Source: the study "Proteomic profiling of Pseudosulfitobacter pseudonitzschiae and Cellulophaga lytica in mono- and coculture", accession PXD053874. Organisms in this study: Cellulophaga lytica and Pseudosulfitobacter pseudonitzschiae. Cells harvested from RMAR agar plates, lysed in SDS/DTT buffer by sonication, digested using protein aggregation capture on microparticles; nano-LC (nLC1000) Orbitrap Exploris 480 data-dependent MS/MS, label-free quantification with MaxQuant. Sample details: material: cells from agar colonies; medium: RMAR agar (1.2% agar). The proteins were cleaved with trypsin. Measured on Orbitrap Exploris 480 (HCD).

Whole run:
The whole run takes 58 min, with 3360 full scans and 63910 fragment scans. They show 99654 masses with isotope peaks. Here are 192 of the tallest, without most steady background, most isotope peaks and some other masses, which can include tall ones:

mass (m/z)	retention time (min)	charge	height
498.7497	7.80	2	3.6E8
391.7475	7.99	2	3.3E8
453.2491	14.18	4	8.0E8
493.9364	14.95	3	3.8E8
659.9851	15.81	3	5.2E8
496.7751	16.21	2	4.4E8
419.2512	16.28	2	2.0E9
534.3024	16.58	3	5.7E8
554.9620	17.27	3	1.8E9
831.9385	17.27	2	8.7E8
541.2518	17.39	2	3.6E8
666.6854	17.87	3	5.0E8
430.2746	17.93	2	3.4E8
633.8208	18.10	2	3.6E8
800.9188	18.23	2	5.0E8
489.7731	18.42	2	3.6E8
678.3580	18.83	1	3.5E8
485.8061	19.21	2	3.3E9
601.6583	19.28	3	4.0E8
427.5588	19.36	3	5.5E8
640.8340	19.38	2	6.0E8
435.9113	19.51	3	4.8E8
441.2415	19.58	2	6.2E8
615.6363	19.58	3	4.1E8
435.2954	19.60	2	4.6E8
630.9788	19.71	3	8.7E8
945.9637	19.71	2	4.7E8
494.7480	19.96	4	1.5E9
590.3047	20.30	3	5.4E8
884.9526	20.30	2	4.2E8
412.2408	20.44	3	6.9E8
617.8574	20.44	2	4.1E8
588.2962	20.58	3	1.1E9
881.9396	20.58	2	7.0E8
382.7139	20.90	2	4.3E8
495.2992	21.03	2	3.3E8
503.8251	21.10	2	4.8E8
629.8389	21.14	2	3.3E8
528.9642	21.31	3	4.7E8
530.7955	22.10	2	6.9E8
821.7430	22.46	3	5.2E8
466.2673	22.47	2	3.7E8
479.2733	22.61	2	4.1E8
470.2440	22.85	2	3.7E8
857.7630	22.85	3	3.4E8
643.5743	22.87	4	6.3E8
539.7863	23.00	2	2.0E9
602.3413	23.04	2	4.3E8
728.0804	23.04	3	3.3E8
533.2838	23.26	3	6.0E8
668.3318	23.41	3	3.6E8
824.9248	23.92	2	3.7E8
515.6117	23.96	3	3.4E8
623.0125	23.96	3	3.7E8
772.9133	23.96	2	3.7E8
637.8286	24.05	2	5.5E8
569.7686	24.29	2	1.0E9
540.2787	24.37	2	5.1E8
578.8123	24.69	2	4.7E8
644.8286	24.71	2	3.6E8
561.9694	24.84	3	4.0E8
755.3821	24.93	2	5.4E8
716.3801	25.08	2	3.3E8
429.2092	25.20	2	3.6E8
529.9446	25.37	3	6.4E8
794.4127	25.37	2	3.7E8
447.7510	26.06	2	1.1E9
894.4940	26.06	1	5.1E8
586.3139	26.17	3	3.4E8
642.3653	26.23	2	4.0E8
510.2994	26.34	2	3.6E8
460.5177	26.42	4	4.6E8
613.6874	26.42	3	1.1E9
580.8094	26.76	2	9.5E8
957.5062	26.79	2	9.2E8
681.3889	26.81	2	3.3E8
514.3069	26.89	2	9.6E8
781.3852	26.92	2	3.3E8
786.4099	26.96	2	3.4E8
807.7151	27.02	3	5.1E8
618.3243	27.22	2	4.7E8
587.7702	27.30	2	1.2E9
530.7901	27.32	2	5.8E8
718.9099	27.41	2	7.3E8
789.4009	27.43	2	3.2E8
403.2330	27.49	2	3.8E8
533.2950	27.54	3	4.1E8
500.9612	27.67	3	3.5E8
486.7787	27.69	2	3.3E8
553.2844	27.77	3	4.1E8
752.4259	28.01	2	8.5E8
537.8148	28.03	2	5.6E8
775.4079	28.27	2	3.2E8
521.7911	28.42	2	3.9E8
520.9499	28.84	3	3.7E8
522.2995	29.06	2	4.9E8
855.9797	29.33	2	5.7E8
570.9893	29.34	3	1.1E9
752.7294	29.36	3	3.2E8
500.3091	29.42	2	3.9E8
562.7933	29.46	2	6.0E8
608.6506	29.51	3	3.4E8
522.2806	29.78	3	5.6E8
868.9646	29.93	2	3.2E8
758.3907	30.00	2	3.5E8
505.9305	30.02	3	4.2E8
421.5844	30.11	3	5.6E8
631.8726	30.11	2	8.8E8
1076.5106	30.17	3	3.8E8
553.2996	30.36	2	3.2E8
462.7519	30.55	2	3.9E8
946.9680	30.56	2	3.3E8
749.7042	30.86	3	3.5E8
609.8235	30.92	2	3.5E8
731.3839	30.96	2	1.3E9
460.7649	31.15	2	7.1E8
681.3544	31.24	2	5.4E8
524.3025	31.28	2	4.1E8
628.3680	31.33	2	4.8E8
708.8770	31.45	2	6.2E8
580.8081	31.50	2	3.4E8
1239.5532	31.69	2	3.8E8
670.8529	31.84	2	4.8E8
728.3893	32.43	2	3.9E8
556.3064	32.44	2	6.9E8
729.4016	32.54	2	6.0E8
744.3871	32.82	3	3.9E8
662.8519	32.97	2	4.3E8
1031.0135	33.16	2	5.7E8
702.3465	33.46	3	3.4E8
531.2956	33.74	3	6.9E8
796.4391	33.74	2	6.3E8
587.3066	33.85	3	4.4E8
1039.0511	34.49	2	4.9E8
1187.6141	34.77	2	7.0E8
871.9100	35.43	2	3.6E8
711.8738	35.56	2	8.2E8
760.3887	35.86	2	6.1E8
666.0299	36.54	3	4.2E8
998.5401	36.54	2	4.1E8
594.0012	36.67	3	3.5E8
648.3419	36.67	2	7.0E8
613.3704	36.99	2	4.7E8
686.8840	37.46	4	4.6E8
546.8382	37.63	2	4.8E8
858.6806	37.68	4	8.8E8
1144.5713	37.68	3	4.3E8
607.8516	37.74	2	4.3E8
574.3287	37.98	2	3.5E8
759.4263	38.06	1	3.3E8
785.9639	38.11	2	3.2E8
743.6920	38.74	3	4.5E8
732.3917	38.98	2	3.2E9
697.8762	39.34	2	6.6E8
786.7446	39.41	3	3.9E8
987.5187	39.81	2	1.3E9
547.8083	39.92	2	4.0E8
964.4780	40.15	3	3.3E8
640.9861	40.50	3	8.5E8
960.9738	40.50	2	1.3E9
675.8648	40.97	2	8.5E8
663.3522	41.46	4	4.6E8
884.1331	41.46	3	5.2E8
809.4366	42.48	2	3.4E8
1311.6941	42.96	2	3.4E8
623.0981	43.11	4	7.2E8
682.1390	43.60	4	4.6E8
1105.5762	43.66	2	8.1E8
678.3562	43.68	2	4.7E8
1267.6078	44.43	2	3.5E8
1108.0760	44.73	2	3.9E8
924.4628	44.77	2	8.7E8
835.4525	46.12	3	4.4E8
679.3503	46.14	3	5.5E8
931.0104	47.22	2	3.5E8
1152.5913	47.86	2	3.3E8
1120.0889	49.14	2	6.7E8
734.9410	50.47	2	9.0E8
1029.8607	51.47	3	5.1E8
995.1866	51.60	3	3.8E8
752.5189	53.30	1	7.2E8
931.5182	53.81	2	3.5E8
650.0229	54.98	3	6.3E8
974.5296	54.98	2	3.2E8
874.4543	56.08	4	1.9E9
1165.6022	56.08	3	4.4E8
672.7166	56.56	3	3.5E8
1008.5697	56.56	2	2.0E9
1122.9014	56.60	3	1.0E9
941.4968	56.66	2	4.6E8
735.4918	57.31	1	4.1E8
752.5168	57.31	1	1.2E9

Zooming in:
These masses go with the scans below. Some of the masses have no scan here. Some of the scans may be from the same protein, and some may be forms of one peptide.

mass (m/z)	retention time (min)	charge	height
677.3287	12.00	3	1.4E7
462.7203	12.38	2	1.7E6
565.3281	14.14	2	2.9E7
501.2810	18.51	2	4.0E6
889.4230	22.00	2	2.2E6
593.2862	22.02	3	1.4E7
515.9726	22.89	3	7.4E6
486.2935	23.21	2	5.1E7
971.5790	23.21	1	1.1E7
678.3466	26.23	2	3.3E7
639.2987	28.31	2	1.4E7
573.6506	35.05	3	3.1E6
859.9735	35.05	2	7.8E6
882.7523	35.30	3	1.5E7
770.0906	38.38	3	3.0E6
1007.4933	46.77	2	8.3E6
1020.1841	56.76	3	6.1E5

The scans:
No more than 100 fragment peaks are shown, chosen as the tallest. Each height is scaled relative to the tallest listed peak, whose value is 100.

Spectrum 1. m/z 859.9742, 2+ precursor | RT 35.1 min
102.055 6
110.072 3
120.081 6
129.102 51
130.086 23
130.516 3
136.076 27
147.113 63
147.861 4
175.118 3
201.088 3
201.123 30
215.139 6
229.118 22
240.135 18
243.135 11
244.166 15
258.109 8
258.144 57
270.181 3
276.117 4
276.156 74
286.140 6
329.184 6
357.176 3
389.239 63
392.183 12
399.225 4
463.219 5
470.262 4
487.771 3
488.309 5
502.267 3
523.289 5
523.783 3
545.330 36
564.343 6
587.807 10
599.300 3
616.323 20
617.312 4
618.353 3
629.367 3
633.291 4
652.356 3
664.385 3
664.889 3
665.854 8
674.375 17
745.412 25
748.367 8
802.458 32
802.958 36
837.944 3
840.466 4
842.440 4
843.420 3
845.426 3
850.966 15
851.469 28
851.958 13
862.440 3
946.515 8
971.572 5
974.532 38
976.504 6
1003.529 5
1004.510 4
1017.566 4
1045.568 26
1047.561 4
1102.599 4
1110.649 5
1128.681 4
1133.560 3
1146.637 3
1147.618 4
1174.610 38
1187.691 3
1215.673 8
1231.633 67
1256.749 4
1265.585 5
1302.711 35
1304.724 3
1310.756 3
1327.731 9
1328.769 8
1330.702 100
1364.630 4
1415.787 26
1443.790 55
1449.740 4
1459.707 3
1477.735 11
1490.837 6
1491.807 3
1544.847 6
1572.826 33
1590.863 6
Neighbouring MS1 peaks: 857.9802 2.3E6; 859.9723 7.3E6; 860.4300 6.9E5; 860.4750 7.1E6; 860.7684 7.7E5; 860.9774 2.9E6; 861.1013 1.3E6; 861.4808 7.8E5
Identified fragments: 147.113: y1, 276.156: y2, 389.239: y3, 488.309: y4, 545.330: y5, 674.375: y6, 745.412: y7, 971.572: y9, 564.343: y10 2+, 664.385: y12 2+, 1490.837: y13, 802.458: y14 2+, 229.118: b2, 392.183: b3, 463.219: b4, 748.367: b6, 974.532: b8, 487.771: b8 2+, 1045.568: b9, 523.289: b9 2+, 1174.610: b10, 587.807: b10 2+, 1231.633: b11, 616.323: b11 2+, 1330.702: b12, 665.854: b12 2+, 1443.790: b13, 1572.826: b14, 129.102: y1-H2O, 130.086: y1-NH3, 258.144: y2-H2O, 1110.649: y10-NH3, 201.123: a2, 1302.711: a12, 1415.787: a13, 850.966: precursor-H2O 2+, 201.088: int. AE, 215.139: int. IE-CO, 243.135: int. IE, 258.109: int. AEG, 270.181: int. GVI, 286.140: int. EGV, 357.176: int. AEGV, 399.225: int. EGVI, 102.055: imm E, 136.076: imm Y, 664.889: y12 2+ isotope, 802.958: y14 2+ isotope, 851.469: precursor-H2O 2+ isotope
Best match: DIYAERLLAEGVIEK (secure)
Source protein: oxoglutarate dehydrogenase (succinyl-transferring) (Celly_1820, F0RC09)

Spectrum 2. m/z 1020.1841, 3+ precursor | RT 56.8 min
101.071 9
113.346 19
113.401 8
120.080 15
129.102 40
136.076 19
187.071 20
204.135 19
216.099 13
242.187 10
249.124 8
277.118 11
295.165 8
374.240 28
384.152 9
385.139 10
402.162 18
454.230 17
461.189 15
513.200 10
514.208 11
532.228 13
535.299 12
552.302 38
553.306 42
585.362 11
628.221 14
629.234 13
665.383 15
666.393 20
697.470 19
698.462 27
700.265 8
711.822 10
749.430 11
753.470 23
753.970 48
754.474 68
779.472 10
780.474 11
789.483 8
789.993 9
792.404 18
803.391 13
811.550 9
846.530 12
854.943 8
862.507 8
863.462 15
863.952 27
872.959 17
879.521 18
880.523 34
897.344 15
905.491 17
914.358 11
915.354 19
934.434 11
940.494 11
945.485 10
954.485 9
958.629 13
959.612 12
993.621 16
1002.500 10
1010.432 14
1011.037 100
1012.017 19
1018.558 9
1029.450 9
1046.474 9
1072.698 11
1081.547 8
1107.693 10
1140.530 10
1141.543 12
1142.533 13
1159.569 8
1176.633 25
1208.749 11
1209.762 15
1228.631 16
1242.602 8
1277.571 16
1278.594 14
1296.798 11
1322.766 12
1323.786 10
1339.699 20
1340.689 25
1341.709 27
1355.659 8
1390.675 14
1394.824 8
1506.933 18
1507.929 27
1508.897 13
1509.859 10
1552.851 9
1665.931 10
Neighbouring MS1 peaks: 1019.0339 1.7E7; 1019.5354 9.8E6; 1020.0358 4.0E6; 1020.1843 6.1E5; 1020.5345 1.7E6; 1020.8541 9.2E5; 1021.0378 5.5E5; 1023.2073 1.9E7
Identified fragments: 535.299: y5, 792.404: y7, 905.491: y8, 1018.558: y9, 1176.633: y11, 1339.699: y12, 277.118: b2, 711.822: b12 2+, 1355.659: b24-H2O 2+, 249.124: a2, 101.071: imm Q, 120.080: imm F, 136.076: imm Y
Best match: FETNKLDWAMGELLAYGTLLQEGFGVR (probable)
Source protein: oxoglutarate dehydrogenase (succinyl-transferring) (Celly_1820, F0RC09)

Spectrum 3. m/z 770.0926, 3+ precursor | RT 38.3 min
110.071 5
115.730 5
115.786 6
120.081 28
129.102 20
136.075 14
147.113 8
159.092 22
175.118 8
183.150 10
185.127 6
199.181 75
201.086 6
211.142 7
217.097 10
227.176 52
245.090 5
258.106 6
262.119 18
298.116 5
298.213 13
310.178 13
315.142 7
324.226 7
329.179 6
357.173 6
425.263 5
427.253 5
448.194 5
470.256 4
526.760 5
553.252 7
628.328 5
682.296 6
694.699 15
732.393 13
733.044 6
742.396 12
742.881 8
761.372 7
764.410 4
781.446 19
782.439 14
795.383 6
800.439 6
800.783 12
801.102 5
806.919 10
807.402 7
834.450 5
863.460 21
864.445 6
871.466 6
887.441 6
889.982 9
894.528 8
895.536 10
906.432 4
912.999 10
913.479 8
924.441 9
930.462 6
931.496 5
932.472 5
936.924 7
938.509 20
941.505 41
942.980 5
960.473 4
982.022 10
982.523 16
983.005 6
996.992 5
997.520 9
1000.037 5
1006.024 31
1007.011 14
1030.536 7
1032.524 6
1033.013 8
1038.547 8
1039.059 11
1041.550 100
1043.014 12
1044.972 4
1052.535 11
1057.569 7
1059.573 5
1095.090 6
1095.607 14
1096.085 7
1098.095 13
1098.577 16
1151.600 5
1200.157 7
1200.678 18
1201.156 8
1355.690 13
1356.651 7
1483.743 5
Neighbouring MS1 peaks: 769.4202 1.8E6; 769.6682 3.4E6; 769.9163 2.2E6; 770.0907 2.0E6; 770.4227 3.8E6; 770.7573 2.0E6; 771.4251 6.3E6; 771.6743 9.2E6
Identified fragments: 147.113: y1, 310.178: y2, 553.252: y4, 682.296: y5, 795.383: y6, 924.441: y7, 1052.535: y8, 526.760: y8 2+, 1151.600: y9, 1355.690: y11, 742.396: y12 2+, 806.919: y13 2+, 863.460: y14 2+, 912.999: y15 2+, 941.505: y16 2+, 1006.024: y17 2+, 1041.550: y18 2+, 694.699: y18 3+, 1098.095: y19 2+, 732.393: y19 3+, 227.176: b2, 298.213: b3, 427.253: b4, 1000.037: b18 2+, 129.102: y1-H2O, 906.432: y7-H2O, 997.520: y17-NH3 2+, 1032.524: y18-H2O 2+, 1033.013: y18-NH3 2+, 199.181: a2, 764.410: precursor-NH3 3+, 185.127: int. LA, 201.086: int. AE, 120.081: imm F, 136.075: imm Y
Best match: LLAEGVIEKGFVKELENEYK (probable)
Source protein: oxoglutarate dehydrogenase (succinyl-transferring) (Celly_1820, F0RC09)
Probable co-eluting peptide: FNWQTPILLSPHNQDILYLGGNKLHR (4+, m/z 769.42): 175.118: y1, 262.119: b2, 425.263: y3, 781.446: y7, 887.441: b7, 894.528: y8

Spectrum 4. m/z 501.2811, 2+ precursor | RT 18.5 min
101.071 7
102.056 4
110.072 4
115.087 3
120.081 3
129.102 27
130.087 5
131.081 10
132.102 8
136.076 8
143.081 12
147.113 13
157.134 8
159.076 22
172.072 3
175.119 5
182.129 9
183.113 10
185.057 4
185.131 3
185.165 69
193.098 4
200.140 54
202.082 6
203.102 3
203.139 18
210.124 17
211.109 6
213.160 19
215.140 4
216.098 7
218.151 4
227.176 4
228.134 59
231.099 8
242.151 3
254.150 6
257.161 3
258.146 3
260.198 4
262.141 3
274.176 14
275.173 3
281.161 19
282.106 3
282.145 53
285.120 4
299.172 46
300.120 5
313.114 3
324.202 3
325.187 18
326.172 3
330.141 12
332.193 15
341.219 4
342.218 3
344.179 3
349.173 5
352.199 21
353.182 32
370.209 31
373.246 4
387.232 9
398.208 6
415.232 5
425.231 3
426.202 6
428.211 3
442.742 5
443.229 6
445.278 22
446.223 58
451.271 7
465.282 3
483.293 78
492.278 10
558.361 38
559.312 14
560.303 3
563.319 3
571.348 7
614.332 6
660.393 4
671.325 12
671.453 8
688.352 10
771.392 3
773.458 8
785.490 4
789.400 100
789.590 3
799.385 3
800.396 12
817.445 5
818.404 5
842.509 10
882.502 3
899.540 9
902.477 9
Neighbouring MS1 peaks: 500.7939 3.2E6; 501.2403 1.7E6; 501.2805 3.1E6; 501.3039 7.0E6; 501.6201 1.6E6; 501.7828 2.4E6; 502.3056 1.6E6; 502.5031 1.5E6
Identified fragments: 147.113: y1, 262.141: y2, 349.173: y3, 446.223: y4, 559.312: y5, 688.352: y6, 789.400: y7, 902.477: y8, 213.160: b2, 129.102: y1-H2O, 130.087: y1-NH3, 428.211: y4-H2O, 671.325: y6-NH3, 771.392: y7-H2O, 442.742: y8-H2O 2+, 443.229: y8-NH3 2+, 185.165: a2, 492.278: precursor-H2O 2+, 282.106: int. PSD-H2O, 300.120: int. PSD, 326.172: int. ITE-H2O, 344.179: int. ITE, 102.056: imm E
Best match: VITELPSDK (secure)
Source protein: oxoglutarate dehydrogenase (succinyl-transferring) (Celly_1820, F0RC09)

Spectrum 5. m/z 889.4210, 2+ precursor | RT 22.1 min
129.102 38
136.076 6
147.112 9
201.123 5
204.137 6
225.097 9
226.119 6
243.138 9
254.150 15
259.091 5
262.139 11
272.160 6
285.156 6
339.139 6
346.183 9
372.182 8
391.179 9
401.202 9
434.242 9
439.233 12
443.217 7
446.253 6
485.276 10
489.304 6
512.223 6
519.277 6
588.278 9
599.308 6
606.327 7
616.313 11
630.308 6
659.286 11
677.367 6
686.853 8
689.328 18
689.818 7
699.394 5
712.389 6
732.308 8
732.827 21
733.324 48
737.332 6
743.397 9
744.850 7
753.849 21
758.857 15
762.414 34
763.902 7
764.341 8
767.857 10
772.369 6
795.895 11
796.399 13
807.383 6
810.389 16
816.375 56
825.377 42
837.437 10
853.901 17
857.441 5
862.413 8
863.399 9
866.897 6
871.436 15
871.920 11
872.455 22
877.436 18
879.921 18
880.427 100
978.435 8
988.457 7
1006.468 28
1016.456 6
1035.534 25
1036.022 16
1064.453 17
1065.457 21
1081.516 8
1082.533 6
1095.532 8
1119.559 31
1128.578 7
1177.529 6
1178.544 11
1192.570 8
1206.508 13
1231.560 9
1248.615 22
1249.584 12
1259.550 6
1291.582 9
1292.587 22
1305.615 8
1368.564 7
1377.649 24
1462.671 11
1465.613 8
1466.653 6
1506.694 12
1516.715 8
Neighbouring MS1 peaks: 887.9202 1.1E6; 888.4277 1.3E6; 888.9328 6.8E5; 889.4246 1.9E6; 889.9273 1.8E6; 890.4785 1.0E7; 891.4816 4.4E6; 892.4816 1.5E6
Identified fragments: 147.112: y1, 262.139: y2, 391.179: y3, 519.277: y4, 762.414: y6, 877.436: y7, 1006.468: y8, 1119.559: y9, 1248.615: y10, 1377.649: y11, 689.328: y11 2+, 1506.694: y12, 753.849: y12 2+, 810.389: y13 2+, 853.901: y14 2+, 272.160: b3, 401.202: b4, 659.286: b6, 772.369: b7, 1516.715: b13, 758.857: b13 2+, 816.375: b14 2+, 129.102: y1-H2O, 988.457: y8-H2O, 1231.560: y10-NH3, 744.850: y12-H2O 2+, 254.150: b3-H2O, 880.427: precursor-H2O 2+, 201.123: int. SL, 259.091: int. EE
Best match: ASLEEELEDSRKEDK (probable)
Source protein: oxoglutarate dehydrogenase (succinyl-transferring) (Celly_1820, F0RC09)

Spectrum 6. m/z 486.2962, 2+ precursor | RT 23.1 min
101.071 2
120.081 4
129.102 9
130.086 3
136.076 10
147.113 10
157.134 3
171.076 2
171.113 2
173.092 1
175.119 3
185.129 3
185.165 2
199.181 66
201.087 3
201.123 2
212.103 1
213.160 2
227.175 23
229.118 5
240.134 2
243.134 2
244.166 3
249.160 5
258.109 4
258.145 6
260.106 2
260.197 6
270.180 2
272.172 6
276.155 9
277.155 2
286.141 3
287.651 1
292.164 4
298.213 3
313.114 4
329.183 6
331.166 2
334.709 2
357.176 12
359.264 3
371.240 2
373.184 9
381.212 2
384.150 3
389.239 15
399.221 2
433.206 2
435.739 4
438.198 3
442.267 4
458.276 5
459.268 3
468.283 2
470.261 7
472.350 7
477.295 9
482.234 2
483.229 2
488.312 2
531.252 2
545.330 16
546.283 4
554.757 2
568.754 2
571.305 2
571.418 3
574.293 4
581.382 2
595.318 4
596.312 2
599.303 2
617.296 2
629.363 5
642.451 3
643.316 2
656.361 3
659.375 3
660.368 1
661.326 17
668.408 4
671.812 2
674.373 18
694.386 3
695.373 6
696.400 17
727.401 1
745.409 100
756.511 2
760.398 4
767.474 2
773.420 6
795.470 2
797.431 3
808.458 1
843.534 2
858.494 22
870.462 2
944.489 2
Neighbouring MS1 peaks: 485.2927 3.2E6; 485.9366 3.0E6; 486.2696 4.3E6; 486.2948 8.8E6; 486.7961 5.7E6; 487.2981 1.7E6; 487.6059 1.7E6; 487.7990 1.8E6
Relative to scan 1, this peptide measures about 747.36 Da lighter. The peaks in common include that scan's y1, y2, y3, y4, y5, y6 and y7. Shifted by that mass: that scan's b8 to 227.175 (b2 here), b9 to 298.213 (b3 here).
Identified fragments: 147.113: y1, 276.155: y2, 389.239: y3, 488.312: y4, 545.330: y5, 674.373: y6, 745.409: y7, 858.494: y8, 227.175: b2, 298.213: b3, 129.102: y1-H2O, 130.086: y1-NH3, 258.145: y2-H2O, 656.361: y6-H2O, 727.401: y7-H2O, 199.181: a2, 157.134: int. LA-CO, 173.092: int. AE-CO, 185.129: int. LA, 185.165: int. VI-CO, 201.087: int. AE, 213.160: int. VI, 243.134: int. IE, 258.109: int. AEG, 270.180: int. GVI, 286.141: int. EGV, 357.176: int. AEGV, 399.221: int. EGVI
Best match: LLAEGVIEK (probable)
Source protein: oxoglutarate dehydrogenase (succinyl-transferring) (Celly_1820, F0RC09)

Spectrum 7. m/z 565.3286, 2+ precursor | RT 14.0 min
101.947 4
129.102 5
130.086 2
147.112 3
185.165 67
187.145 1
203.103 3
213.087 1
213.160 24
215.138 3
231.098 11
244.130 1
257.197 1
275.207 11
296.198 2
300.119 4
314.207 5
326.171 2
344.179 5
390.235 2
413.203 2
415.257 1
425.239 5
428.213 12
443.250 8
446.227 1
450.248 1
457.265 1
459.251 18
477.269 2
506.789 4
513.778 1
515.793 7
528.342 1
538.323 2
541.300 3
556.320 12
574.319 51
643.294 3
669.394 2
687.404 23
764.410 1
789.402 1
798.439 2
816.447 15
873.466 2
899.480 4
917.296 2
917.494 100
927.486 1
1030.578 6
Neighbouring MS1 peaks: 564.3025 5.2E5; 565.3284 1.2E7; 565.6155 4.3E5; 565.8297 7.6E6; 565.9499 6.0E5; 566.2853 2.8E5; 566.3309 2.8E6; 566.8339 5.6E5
Relative to scan 4, this peptide measures about 128.10 Da heavier. The peaks in common include that scan's b2 and y1. Shifted by that mass: that scan's y2 to 390.235 (y3 here), y3 to 477.269 (y4 here), y4 to 574.319 (y5 here), y5 to 687.404 (y6 here), y6 to 816.447 (y7 here).
Identified fragments: 147.112: y1, 275.207: y2, 390.235: y3, 477.269: y4, 574.319: y5, 687.404: y6, 816.447: y7, 917.494: y8, 459.251: y8 2+, 1030.578: y9, 515.793: y9 2+, 213.160: b2, 314.207: b3, 443.250: b4, 129.102: y1-H2O, 130.086: y1-NH3, 257.197: y2-H2O, 669.394: y6-H2O, 798.439: y7-H2O, 899.480: y8-H2O, 450.248: y8-H2O 2+, 506.789: y9-H2O 2+, 296.198: b3-H2O, 425.239: b4-H2O, 538.323: b5-H2O, 185.165: a2, 415.257: a4, 556.320: precursor-H2O 2+, 187.145: int. IT-CO, 203.103: int. TE-CO, 213.087: int. TE-H2O, 215.138: int. IT, 231.098: int. TE, 244.130: int. DK, 300.119: int. PSD, 326.171: int. ITE-H2O, 344.179: int. ITE, 413.203: int. LPSD, 428.213: int. PSDK, 457.265: int. ITEL
Best match: VITELPSDKK (secure)
Source protein: oxoglutarate dehydrogenase (succinyl-transferring) (Celly_1820, F0RC09)

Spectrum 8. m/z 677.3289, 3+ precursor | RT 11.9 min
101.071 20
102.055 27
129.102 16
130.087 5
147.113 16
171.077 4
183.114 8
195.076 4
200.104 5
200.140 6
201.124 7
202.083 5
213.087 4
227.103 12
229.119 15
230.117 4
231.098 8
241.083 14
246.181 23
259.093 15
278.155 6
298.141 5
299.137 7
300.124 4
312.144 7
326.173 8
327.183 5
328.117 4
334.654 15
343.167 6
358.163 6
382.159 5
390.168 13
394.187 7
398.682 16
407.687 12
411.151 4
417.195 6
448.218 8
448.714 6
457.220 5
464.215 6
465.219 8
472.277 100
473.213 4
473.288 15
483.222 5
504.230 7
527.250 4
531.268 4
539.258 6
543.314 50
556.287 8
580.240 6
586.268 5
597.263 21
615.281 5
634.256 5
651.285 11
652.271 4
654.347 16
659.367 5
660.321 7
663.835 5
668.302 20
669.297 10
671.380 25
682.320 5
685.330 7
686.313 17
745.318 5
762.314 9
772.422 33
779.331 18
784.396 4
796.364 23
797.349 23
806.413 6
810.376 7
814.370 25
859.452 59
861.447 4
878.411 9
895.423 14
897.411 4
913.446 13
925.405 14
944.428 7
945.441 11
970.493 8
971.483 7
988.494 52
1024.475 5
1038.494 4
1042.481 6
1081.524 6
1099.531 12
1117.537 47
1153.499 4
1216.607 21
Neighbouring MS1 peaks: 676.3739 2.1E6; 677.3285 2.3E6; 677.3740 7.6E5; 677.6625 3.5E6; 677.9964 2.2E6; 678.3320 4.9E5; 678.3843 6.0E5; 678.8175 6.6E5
Identified fragments: 1038.494: y9, 686.313: y12 2+, 201.124: b2, 659.367: b6, 806.413: b7, 183.114: b2-H2O, 859.452: b8-H2O, 102.055: imm E
Best match: TVITPFM[Oxidation]ADEWSGFASVR (uncertain)
Source protein: oxoglutarate dehydrogenase (succinyl-transferring) (Celly_1820, F0RC09), if the peptide is right

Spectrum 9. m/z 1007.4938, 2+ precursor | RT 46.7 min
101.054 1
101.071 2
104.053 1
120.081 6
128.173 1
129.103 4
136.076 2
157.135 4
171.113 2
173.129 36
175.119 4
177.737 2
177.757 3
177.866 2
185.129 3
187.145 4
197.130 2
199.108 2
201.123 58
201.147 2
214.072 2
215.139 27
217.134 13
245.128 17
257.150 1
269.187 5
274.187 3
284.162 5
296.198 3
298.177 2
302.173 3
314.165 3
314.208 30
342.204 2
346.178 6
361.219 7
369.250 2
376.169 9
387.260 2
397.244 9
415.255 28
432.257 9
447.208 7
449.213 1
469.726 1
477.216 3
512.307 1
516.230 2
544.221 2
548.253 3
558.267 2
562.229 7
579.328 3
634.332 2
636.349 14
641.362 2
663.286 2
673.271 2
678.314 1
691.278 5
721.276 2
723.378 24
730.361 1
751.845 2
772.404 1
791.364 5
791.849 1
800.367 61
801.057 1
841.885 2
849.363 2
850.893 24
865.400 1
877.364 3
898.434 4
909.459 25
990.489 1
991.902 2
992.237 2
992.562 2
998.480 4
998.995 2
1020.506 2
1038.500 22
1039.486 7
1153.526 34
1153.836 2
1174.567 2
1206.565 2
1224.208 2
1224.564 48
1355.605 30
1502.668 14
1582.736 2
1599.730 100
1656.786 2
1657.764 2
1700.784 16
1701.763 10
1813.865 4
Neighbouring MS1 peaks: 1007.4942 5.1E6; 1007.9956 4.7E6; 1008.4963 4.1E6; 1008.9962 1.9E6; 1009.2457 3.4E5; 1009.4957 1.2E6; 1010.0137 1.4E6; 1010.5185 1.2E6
Identified fragments: 175.119: y1, 274.187: y2, 361.219: y3, 432.257: y4, 579.328: y5, 636.349: y6, 723.378: y7, 909.459: y8, 1038.500: y9, 1153.526: y10, 1224.564: y11, 1355.605: y12, 678.314: y12 2+, 1502.668: y13, 751.845: y13 2+, 1599.730: y14, 800.367: y14 2+, 1700.784: y15, 850.893: y15 2+, 1813.865: y16, 201.123: b2, 314.208: b3, 415.255: b4, 512.307: b5, 1582.736: b14, 1206.565: y11-H2O, 791.364: y14-H2O 2+, 791.849: y14-NH3 2+, 841.885: y15-H2O 2+, 898.434: y16-H2O 2+, 296.198: b3-H2O, 397.244: b4-H2O, 641.362: b6-H2O, 772.404: b7-H2O, 173.129: a2, 387.260: a4, 998.480: precursor-H2O 2+, 171.113: int. TP-CO, 187.145: int. IT-CO, 197.130: int. IT-H2O, 199.108: int. TP, 215.139: int. IT, 217.134: int. PF-CO, 245.128: int. PF, 346.178: int. TPF, 376.169: int. PFM, 447.208: int. PFMA, 477.216: int. TPFM, 691.278: int. PFMADE, 104.053: imm M, 120.081: imm F
Best match: TVITPFMADEWSGFASVR (secure)
Source protein: oxoglutarate dehydrogenase (succinyl-transferring) (Celly_1820, F0RC09)

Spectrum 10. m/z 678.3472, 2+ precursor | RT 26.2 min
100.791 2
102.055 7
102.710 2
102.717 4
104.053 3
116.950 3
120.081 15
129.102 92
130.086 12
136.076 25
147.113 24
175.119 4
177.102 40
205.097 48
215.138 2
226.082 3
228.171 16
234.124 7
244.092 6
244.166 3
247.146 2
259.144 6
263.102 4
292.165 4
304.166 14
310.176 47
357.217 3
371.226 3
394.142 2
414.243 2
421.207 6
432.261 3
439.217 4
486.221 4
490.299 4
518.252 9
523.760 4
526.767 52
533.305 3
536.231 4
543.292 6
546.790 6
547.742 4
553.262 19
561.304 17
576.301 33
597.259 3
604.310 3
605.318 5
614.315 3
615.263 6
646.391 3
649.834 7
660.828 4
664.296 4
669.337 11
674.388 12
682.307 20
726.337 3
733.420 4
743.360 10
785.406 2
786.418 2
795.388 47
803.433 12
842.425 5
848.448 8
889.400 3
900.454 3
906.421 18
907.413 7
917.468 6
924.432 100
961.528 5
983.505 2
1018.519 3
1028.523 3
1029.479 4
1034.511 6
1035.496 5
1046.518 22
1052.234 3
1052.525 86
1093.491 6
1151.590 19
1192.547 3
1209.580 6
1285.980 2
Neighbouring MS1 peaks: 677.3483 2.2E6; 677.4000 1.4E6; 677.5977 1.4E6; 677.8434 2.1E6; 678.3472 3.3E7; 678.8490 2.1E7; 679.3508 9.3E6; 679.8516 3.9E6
Against scan 3, this peptide measures about 952.58 Da lighter. Shared peaks include scan 3's y2, y4, y5, y6, y7, y8, y8 2+ and y9. Moved by the same mass, divided by the ion's charge: that scan's b18 2+ to 523.760 (b9 2+ here).
Identified fragments: 147.113: y1, 310.176: y2, 439.217: y3, 553.262: y4, 682.307: y5, 795.388: y6, 924.432: y7, 1052.525: y8, 526.767: y8 2+, 1151.590: y9, 576.301: y9 2+, 649.834: y10 2+, 205.097: b2, 304.166: b3, 432.261: b4, 561.304: b5, 674.388: b6, 803.433: b7, 917.468: b8, 1046.518: b9, 523.760: b9 2+, 1209.580: b10, 129.102: y1-H2O, 130.086: y1-NH3, 292.165: y2-H2O, 421.207: y3-H2O, 536.231: y4-NH3, 664.296: y5-H2O, 906.421: y7-H2O, 907.413: y7-NH3, 1034.511: y8-H2O, 1035.496: y8-NH3, 518.252: y8-NH3 2+, 543.292: b5-H2O, 900.454: b8-NH3, 1192.547: b10-NH3, 177.102: a2, 533.305: a5, 646.391: a6, 1018.519: a9, 669.337: precursor-H2O 2+, 226.082: int. EN-H2O, 228.171: int. VK, 244.092: int. EN, 247.146: int. FV, 371.226: int. KEL, 486.221: int. ELEN, 102.055: imm E, 120.081: imm F, 136.076: imm Y
Best match: GFVKELENEYK (secure)
Source protein: oxoglutarate dehydrogenase (succinyl-transferring) (Celly_1820, F0RC09)

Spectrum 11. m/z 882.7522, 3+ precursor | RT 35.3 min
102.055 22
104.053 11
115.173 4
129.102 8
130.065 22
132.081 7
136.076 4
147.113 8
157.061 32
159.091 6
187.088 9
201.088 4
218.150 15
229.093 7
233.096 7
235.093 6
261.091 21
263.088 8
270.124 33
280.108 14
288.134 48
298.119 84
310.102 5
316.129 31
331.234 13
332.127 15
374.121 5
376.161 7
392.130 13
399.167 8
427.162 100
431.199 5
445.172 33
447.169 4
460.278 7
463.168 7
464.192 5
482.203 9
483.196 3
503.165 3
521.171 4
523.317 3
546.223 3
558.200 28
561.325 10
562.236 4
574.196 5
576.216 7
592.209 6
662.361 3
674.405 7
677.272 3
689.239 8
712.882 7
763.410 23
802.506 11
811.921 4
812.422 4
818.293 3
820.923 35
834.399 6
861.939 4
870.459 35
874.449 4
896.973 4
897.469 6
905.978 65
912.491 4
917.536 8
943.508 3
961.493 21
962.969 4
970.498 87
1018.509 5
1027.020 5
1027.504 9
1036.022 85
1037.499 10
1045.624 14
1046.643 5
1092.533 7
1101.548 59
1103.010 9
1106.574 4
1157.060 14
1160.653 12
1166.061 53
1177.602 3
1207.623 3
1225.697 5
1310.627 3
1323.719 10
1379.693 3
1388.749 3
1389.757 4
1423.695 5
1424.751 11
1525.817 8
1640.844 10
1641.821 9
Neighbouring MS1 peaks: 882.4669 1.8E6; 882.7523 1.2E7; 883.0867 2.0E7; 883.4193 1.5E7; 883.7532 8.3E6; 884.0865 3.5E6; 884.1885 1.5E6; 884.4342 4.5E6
Identified fragments: 147.113: y1, 218.150: y2, 331.234: y3, 460.278: y4, 561.325: y5, 674.405: y6, 802.506: y7, 917.536: y8, 1045.624: y9, 523.317: y9 2+, 1160.653: y10, 1323.719: y11, 662.361: y11 2+, 712.882: y12 2+, 1525.817: y13, 763.410: y13 2+, 1640.844: y14, 820.923: y14 2+, 870.459: y15 2+, 905.978: y16 2+, 970.498: y17 2+, 1036.022: y18 2+, 1101.548: y19 2+, 1166.061: y20 2+, 316.129: b2, 445.172: b3, 576.216: b4, 129.102: y1-H2O, 811.921: y14-H2O 2+, 861.939: y15-NH3 2+, 896.973: y16-H2O 2+, 897.469: y16-NH3 2+, 961.493: y17-H2O 2+, 1027.020: y18-H2O 2+, 1027.504: y18-NH3 2+, 1092.533: y19-H2O 2+, 1157.060: y20-H2O 2+, 298.119: b2-H2O, 427.162: b3-H2O, 558.200: b4-H2O, 689.239: b5-H2O, 818.293: b6-H2O, 102.055: a1, 288.134: a2, 201.088: int. EA, 233.096: int. EM-CO, 235.093: int. MM-CO, 261.091: int. EM, 263.088: int. MM, 332.127: int. MEA, 374.121: int. EMM-H2O, 392.130: int. EMM, 431.199: int. MEAV, 447.169: int. WEM, 463.168: int. MMEA, 521.171: int. EMME, 104.053: imm M, 136.076: imm Y, 159.091: imm W, 812.422: y14-H2O 2+ isotope
Best match: EWEMMEAVDTTYDKDKLTEIAK (secure)
Source protein: oxoglutarate dehydrogenase (succinyl-transferring) (Celly_1820, F0RC09)

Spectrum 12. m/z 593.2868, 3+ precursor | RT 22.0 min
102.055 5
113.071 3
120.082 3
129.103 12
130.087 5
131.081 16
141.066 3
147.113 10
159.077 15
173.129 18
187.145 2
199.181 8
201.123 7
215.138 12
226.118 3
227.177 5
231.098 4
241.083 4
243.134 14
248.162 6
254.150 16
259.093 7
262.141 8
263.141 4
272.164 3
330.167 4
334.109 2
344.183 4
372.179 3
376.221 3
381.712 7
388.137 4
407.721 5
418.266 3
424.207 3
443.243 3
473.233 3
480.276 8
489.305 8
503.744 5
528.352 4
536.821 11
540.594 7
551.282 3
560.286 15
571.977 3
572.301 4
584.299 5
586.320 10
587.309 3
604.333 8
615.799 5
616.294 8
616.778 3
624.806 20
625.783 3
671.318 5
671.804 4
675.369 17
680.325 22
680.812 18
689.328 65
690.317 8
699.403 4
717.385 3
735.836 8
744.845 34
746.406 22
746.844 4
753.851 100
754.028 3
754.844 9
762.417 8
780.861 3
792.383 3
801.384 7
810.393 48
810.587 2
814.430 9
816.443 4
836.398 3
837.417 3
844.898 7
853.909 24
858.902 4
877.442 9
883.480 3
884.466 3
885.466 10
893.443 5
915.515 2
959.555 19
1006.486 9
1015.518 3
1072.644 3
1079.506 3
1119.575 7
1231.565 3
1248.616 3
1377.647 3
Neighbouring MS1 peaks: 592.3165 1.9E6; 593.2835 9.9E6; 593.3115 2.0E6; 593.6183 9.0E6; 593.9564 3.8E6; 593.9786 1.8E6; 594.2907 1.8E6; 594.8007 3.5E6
The same neutral mass as scan 5, in a different charge state and at about the same time. Shared peaks include scan 5's y8, y9, y10, y11, y11 2+, y12 2+, y13 2+ and y14 2+.
Identified fragments: 147.113: y1, 262.141: y2, 675.369: y5, 762.417: y6, 381.712: y6 2+, 877.442: y7, 1006.486: y8, 503.744: y8 2+, 1119.575: y9, 560.286: y9 2+, 1248.616: y10, 624.806: y10 2+, 1377.647: y11, 689.328: y11 2+, 753.851: y12 2+, 810.393: y13 2+, 540.594: y13 3+, 853.909: y14 2+, 159.077: b2, 272.164: b3, 129.103: y1-H2O, 130.087: y1-NH3, 551.282: y9-H2O 2+, 1231.565: y10-NH3, 615.799: y10-H2O 2+, 616.294: y10-NH3 2+, 680.325: y11-H2O 2+, 680.812: y11-NH3 2+, 744.845: y12-H2O 2+, 801.384: y13-H2O 2+, 844.898: y14-H2O 2+, 141.066: b2-H2O, 254.150: b3-H2O, 131.081: a2, 173.129: int. SL-CO, 201.123: int. SL, 215.138: int. LE-CO, 231.098: int. EE-CO, 241.083: int. EE-H2O, 243.134: int. LE, 259.093: int. EE, 330.167: int. SLE, 372.179: int. LEE, 388.137: int. EEE, 102.055: imm E
Best match: ASLEEELEDSRKEDK (secure)
Source protein: oxoglutarate dehydrogenase (succinyl-transferring) (Celly_1820, F0RC09)

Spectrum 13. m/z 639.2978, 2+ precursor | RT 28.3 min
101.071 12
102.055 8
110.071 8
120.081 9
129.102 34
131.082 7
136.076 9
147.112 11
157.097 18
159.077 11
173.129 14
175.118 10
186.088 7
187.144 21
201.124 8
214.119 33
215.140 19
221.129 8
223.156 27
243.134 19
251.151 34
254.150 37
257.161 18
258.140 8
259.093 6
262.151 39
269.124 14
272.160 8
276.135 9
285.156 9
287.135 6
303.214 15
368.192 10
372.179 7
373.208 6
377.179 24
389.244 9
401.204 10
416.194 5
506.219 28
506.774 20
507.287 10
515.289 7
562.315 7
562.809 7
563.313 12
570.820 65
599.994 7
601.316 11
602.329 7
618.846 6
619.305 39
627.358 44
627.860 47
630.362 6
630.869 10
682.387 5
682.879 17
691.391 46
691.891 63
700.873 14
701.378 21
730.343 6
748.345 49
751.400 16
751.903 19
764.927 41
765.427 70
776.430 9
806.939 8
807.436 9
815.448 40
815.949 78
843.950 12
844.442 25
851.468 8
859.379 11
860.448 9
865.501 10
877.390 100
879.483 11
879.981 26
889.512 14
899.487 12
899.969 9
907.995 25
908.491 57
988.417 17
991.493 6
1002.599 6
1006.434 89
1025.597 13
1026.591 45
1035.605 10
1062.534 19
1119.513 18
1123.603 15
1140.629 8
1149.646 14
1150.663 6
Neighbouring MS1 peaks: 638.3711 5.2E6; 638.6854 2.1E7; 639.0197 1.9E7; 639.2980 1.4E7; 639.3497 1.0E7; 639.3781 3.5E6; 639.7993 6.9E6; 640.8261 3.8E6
Relative to scan 5, this peptide measures about 500.25 Da lighter. The peaks in common include scan 5's b3 and b4. Moved by the same mass: that scan's y7 to 377.179 (y3 here), y8 to 506.219 (y4 here), y9 to 619.305 (y5 here), y11 to 877.390 (y7 here), y12 to 1006.434 (y8 here).
Identified fragments: 175.118: y1, 262.151: y2, 377.179: y3, 506.219: y4, 619.305: y5, 748.345: y6, 877.390: y7, 1006.434: y8, 1119.513: y9, 159.077: b2, 272.160: b3, 401.204: b4, 730.343: y6-H2O, 859.379: y7-H2O, 988.417: y8-H2O, 254.150: b3-H2O, 131.082: a2, 373.208: a4, 372.179: int. LEE, 102.055: imm E
Best match: ASLEEELEDSR (secure)
Source protein: oxoglutarate dehydrogenase (succinyl-transferring) (Celly_1820, F0RC09)

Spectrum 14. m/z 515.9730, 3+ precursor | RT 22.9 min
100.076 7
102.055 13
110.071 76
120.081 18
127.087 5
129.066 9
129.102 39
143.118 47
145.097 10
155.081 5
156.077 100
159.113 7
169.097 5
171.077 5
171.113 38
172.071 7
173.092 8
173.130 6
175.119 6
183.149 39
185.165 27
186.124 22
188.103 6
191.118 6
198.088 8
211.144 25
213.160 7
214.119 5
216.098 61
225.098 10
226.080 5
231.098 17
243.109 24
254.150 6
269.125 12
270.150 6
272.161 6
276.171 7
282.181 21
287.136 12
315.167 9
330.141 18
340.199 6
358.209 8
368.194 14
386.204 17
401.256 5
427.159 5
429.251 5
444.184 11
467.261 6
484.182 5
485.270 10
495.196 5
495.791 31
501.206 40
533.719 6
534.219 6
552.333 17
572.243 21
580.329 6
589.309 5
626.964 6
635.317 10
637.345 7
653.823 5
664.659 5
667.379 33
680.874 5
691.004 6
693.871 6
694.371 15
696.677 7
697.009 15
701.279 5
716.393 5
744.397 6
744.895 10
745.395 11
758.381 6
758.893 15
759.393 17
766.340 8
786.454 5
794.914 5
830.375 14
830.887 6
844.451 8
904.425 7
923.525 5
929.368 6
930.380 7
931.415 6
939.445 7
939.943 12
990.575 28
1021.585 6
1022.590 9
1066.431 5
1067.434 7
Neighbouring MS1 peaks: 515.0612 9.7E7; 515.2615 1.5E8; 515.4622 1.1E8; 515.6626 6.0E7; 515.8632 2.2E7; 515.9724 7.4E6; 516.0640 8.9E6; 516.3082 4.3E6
Compared with scan 7, this peptide measures about 416.25 Da heavier. Shared peaks include that scan's b2. Shifted by that mass, divided by the ion's charge: that scan's y5 to 990.575 (y8 here), y8 2+ to 667.379 (y11 2+ here).
Identified fragments: 175.119: y1, 990.575: y8, 495.791: y8 2+, 552.333: y9 2+, 667.379: y11 2+, 213.160: b2, 185.165: a2, 102.055: imm E, 120.081: imm F
Best match: VITELPSDKKFLR (probable)
Source protein: oxoglutarate dehydrogenase (succinyl-transferring) (Celly_1820, F0RC09)
Probable co-eluting peptide: VATNVPLAFKIDHVHNNEAGNSSH (5+, m/z 515.06): 156.077: y1, 171.113: b2, 243.109: y2, 272.161: b3, 330.141: y3, 386.204: b4, 444.184: y4, 485.270: b5, 501.206: y5, 572.243: y6, 929.368: y9, 1066.431: y10

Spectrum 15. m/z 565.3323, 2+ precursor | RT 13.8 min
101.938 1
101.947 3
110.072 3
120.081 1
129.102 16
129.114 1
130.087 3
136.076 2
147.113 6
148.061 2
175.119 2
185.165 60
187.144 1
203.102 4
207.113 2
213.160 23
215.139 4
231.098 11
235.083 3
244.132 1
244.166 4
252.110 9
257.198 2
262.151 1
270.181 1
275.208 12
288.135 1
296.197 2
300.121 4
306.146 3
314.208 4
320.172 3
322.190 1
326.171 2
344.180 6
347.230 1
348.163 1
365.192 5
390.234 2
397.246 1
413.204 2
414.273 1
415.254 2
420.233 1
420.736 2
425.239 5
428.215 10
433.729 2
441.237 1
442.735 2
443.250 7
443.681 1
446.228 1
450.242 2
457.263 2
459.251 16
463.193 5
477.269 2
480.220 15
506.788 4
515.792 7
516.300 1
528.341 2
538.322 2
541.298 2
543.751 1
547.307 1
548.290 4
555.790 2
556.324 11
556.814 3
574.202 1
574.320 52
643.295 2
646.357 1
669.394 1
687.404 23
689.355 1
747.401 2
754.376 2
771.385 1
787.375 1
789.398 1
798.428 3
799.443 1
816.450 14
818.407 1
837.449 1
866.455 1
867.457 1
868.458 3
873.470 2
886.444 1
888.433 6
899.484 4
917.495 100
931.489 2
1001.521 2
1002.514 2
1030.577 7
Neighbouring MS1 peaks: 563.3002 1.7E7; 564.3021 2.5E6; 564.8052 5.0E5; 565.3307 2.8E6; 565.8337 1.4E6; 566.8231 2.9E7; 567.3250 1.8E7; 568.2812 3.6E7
The same precursor as scan 7 and at about the same time. Recurring here: that scan's y4, y5, y6, y7, y8, y8 2+, y9 and y9 2+.
Identified fragments: 147.113: y1, 275.208: y2, 390.234: y3, 477.269: y4, 574.320: y5, 687.404: y6, 816.450: y7, 917.495: y8, 459.251: y8 2+, 1030.577: y9, 515.792: y9 2+, 213.160: b2, 314.208: b3, 443.250: b4, 129.102: y1-H2O, 130.087: y1-NH3, 257.198: y2-H2O, 669.394: y6-H2O, 798.428: y7-H2O, 899.484: y8-H2O, 450.242: y8-H2O 2+, 506.788: y9-H2O 2+, 296.197: b3-H2O, 425.239: b4-H2O, 538.322: b5-H2O, 185.165: a2, 415.254: a4, 556.814: precursor-NH3 2+, 187.144: int. IT-CO, 203.102: int. TE-CO, 215.139: int. IT, 231.098: int. TE, 300.121: int. PSD, 326.171: int. ITE-H2O, 344.180: int. ITE, 413.204: int. LPSD, 428.215: int. PSDK, 441.237: int. TELP, 457.263: int. ITEL
Best match: VITELPSDKK (probable)
Source protein: oxoglutarate dehydrogenase (succinyl-transferring) (Celly_1820, F0RC09)

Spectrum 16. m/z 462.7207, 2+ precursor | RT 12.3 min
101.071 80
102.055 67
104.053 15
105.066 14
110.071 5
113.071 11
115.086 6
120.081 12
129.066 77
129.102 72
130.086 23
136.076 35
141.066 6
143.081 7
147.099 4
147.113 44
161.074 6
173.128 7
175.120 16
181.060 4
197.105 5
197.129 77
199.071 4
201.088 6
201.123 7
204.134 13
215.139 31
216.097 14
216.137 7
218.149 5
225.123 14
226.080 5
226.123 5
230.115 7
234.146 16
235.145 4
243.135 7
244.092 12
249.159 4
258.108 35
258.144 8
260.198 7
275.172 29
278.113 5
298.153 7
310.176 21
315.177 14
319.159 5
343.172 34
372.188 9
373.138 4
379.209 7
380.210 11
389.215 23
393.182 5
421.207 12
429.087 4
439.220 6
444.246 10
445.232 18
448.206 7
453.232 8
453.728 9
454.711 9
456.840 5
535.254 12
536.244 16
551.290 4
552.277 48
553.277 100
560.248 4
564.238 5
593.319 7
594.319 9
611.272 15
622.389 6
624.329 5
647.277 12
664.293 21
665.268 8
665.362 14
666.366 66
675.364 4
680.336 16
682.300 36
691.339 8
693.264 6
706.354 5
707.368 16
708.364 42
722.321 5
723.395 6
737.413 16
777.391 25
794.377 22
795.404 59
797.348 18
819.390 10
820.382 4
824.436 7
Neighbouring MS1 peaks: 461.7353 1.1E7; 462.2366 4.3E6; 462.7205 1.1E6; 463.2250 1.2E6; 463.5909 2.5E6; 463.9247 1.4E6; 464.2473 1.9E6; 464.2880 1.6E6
Against scan 10, this peptide measures about 431.25 Da lighter. Recurring here: that scan's y1, y2, y3 and y5. Moved by the same mass: that scan's b6 to 243.135 (b2 here).
Identified fragments: 147.113: y1, 310.176: y2, 439.220: y3, 682.300: y5, 243.135: b2, 129.102: y1-H2O, 130.086: y1-NH3, 421.207: y3-H2O, 535.254: y4-H2O, 536.244: y4-NH3, 664.293: y5-H2O, 665.268: y5-NH3, 777.391: y6-H2O, 225.123: b2-H2O, 102.055: a1, 215.139: a2, 373.138: int. ENE, 136.076: imm Y
Best match: ELENEYK (favoured)
Source protein: oxoglutarate dehydrogenase (succinyl-transferring) (Celly_1820, F0RC09), if the peptide is right
Probable co-eluting peptide: GAEIYNGAK (2+, m/z 461.74): 129.066: b2, 218.149: y2, 258.108: b3, 275.172: y3, 389.215: y4, 552.277: y5, 665.362: y6

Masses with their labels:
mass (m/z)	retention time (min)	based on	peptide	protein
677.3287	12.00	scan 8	TVITPFM[Oxidation]ADEWSGFASVR (uncertain)	oxoglutarate dehydrogenase (succinyl-transferring) (F0RC09), if the peptide is right
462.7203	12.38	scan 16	ELENEYK (uncertain)	oxoglutarate dehydrogenase (succinyl-transferring) (F0RC09), if the peptide is right
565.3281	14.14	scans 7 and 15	VITELPSDKK	oxoglutarate dehydrogenase (succinyl-transferring) (F0RC09)
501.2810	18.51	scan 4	VITELPSDK	oxoglutarate dehydrogenase (succinyl-transferring) (F0RC09)
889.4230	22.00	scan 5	ASLEEELEDSRKEDK	oxoglutarate dehydrogenase (succinyl-transferring) (F0RC09)
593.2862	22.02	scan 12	ASLEEELEDSRKEDK	oxoglutarate dehydrogenase (succinyl-transferring) (F0RC09)
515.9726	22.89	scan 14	VITELPSDKKFLR	oxoglutarate dehydrogenase (succinyl-transferring) (F0RC09)
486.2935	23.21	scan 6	LLAEGVIEK	oxoglutarate dehydrogenase (succinyl-transferring) (F0RC09)
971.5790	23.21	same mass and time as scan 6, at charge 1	LLAEGVIEK	oxoglutarate dehydrogenase (succinyl-transferring) (F0RC09)
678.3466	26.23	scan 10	GFVKELENEYK	oxoglutarate dehydrogenase (succinyl-transferring) (F0RC09)
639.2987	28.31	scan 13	ASLEEELEDSR	oxoglutarate dehydrogenase (succinyl-transferring) (F0RC09)
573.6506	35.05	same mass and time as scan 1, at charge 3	DIYAERLLAEGVIEK	oxoglutarate dehydrogenase (succinyl-transferring) (F0RC09)
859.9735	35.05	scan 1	DIYAERLLAEGVIEK	oxoglutarate dehydrogenase (succinyl-transferring) (F0RC09)
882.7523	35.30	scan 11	EWEMMEAVDTTYDKDKLTEIAK	oxoglutarate dehydrogenase (succinyl-transferring) (F0RC09)
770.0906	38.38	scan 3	LLAEGVIEKGFVKELENEYK	oxoglutarate dehydrogenase (succinyl-transferring) (F0RC09)
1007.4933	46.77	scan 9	TVITPFMADEWSGFASVR	oxoglutarate dehydrogenase (succinyl-transferring) (F0RC09)
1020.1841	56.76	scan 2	FETNKLDWAMGELLAYGTLLQEGFGVR	oxoglutarate dehydrogenase (succinyl-transferring) (F0RC09)

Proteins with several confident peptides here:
- Scans 1, 2, 3, 4, 5, 6, 7, 9, 10, 11, 12, 13, 14 and 15: 12 peptides of oxoglutarate dehydrogenase (succinyl-transferring) (Celly_1820, F0RC09). These scans cover residues 466-559 and 573-599 of its 922 residues. Scans 8 and 16 may belong here too.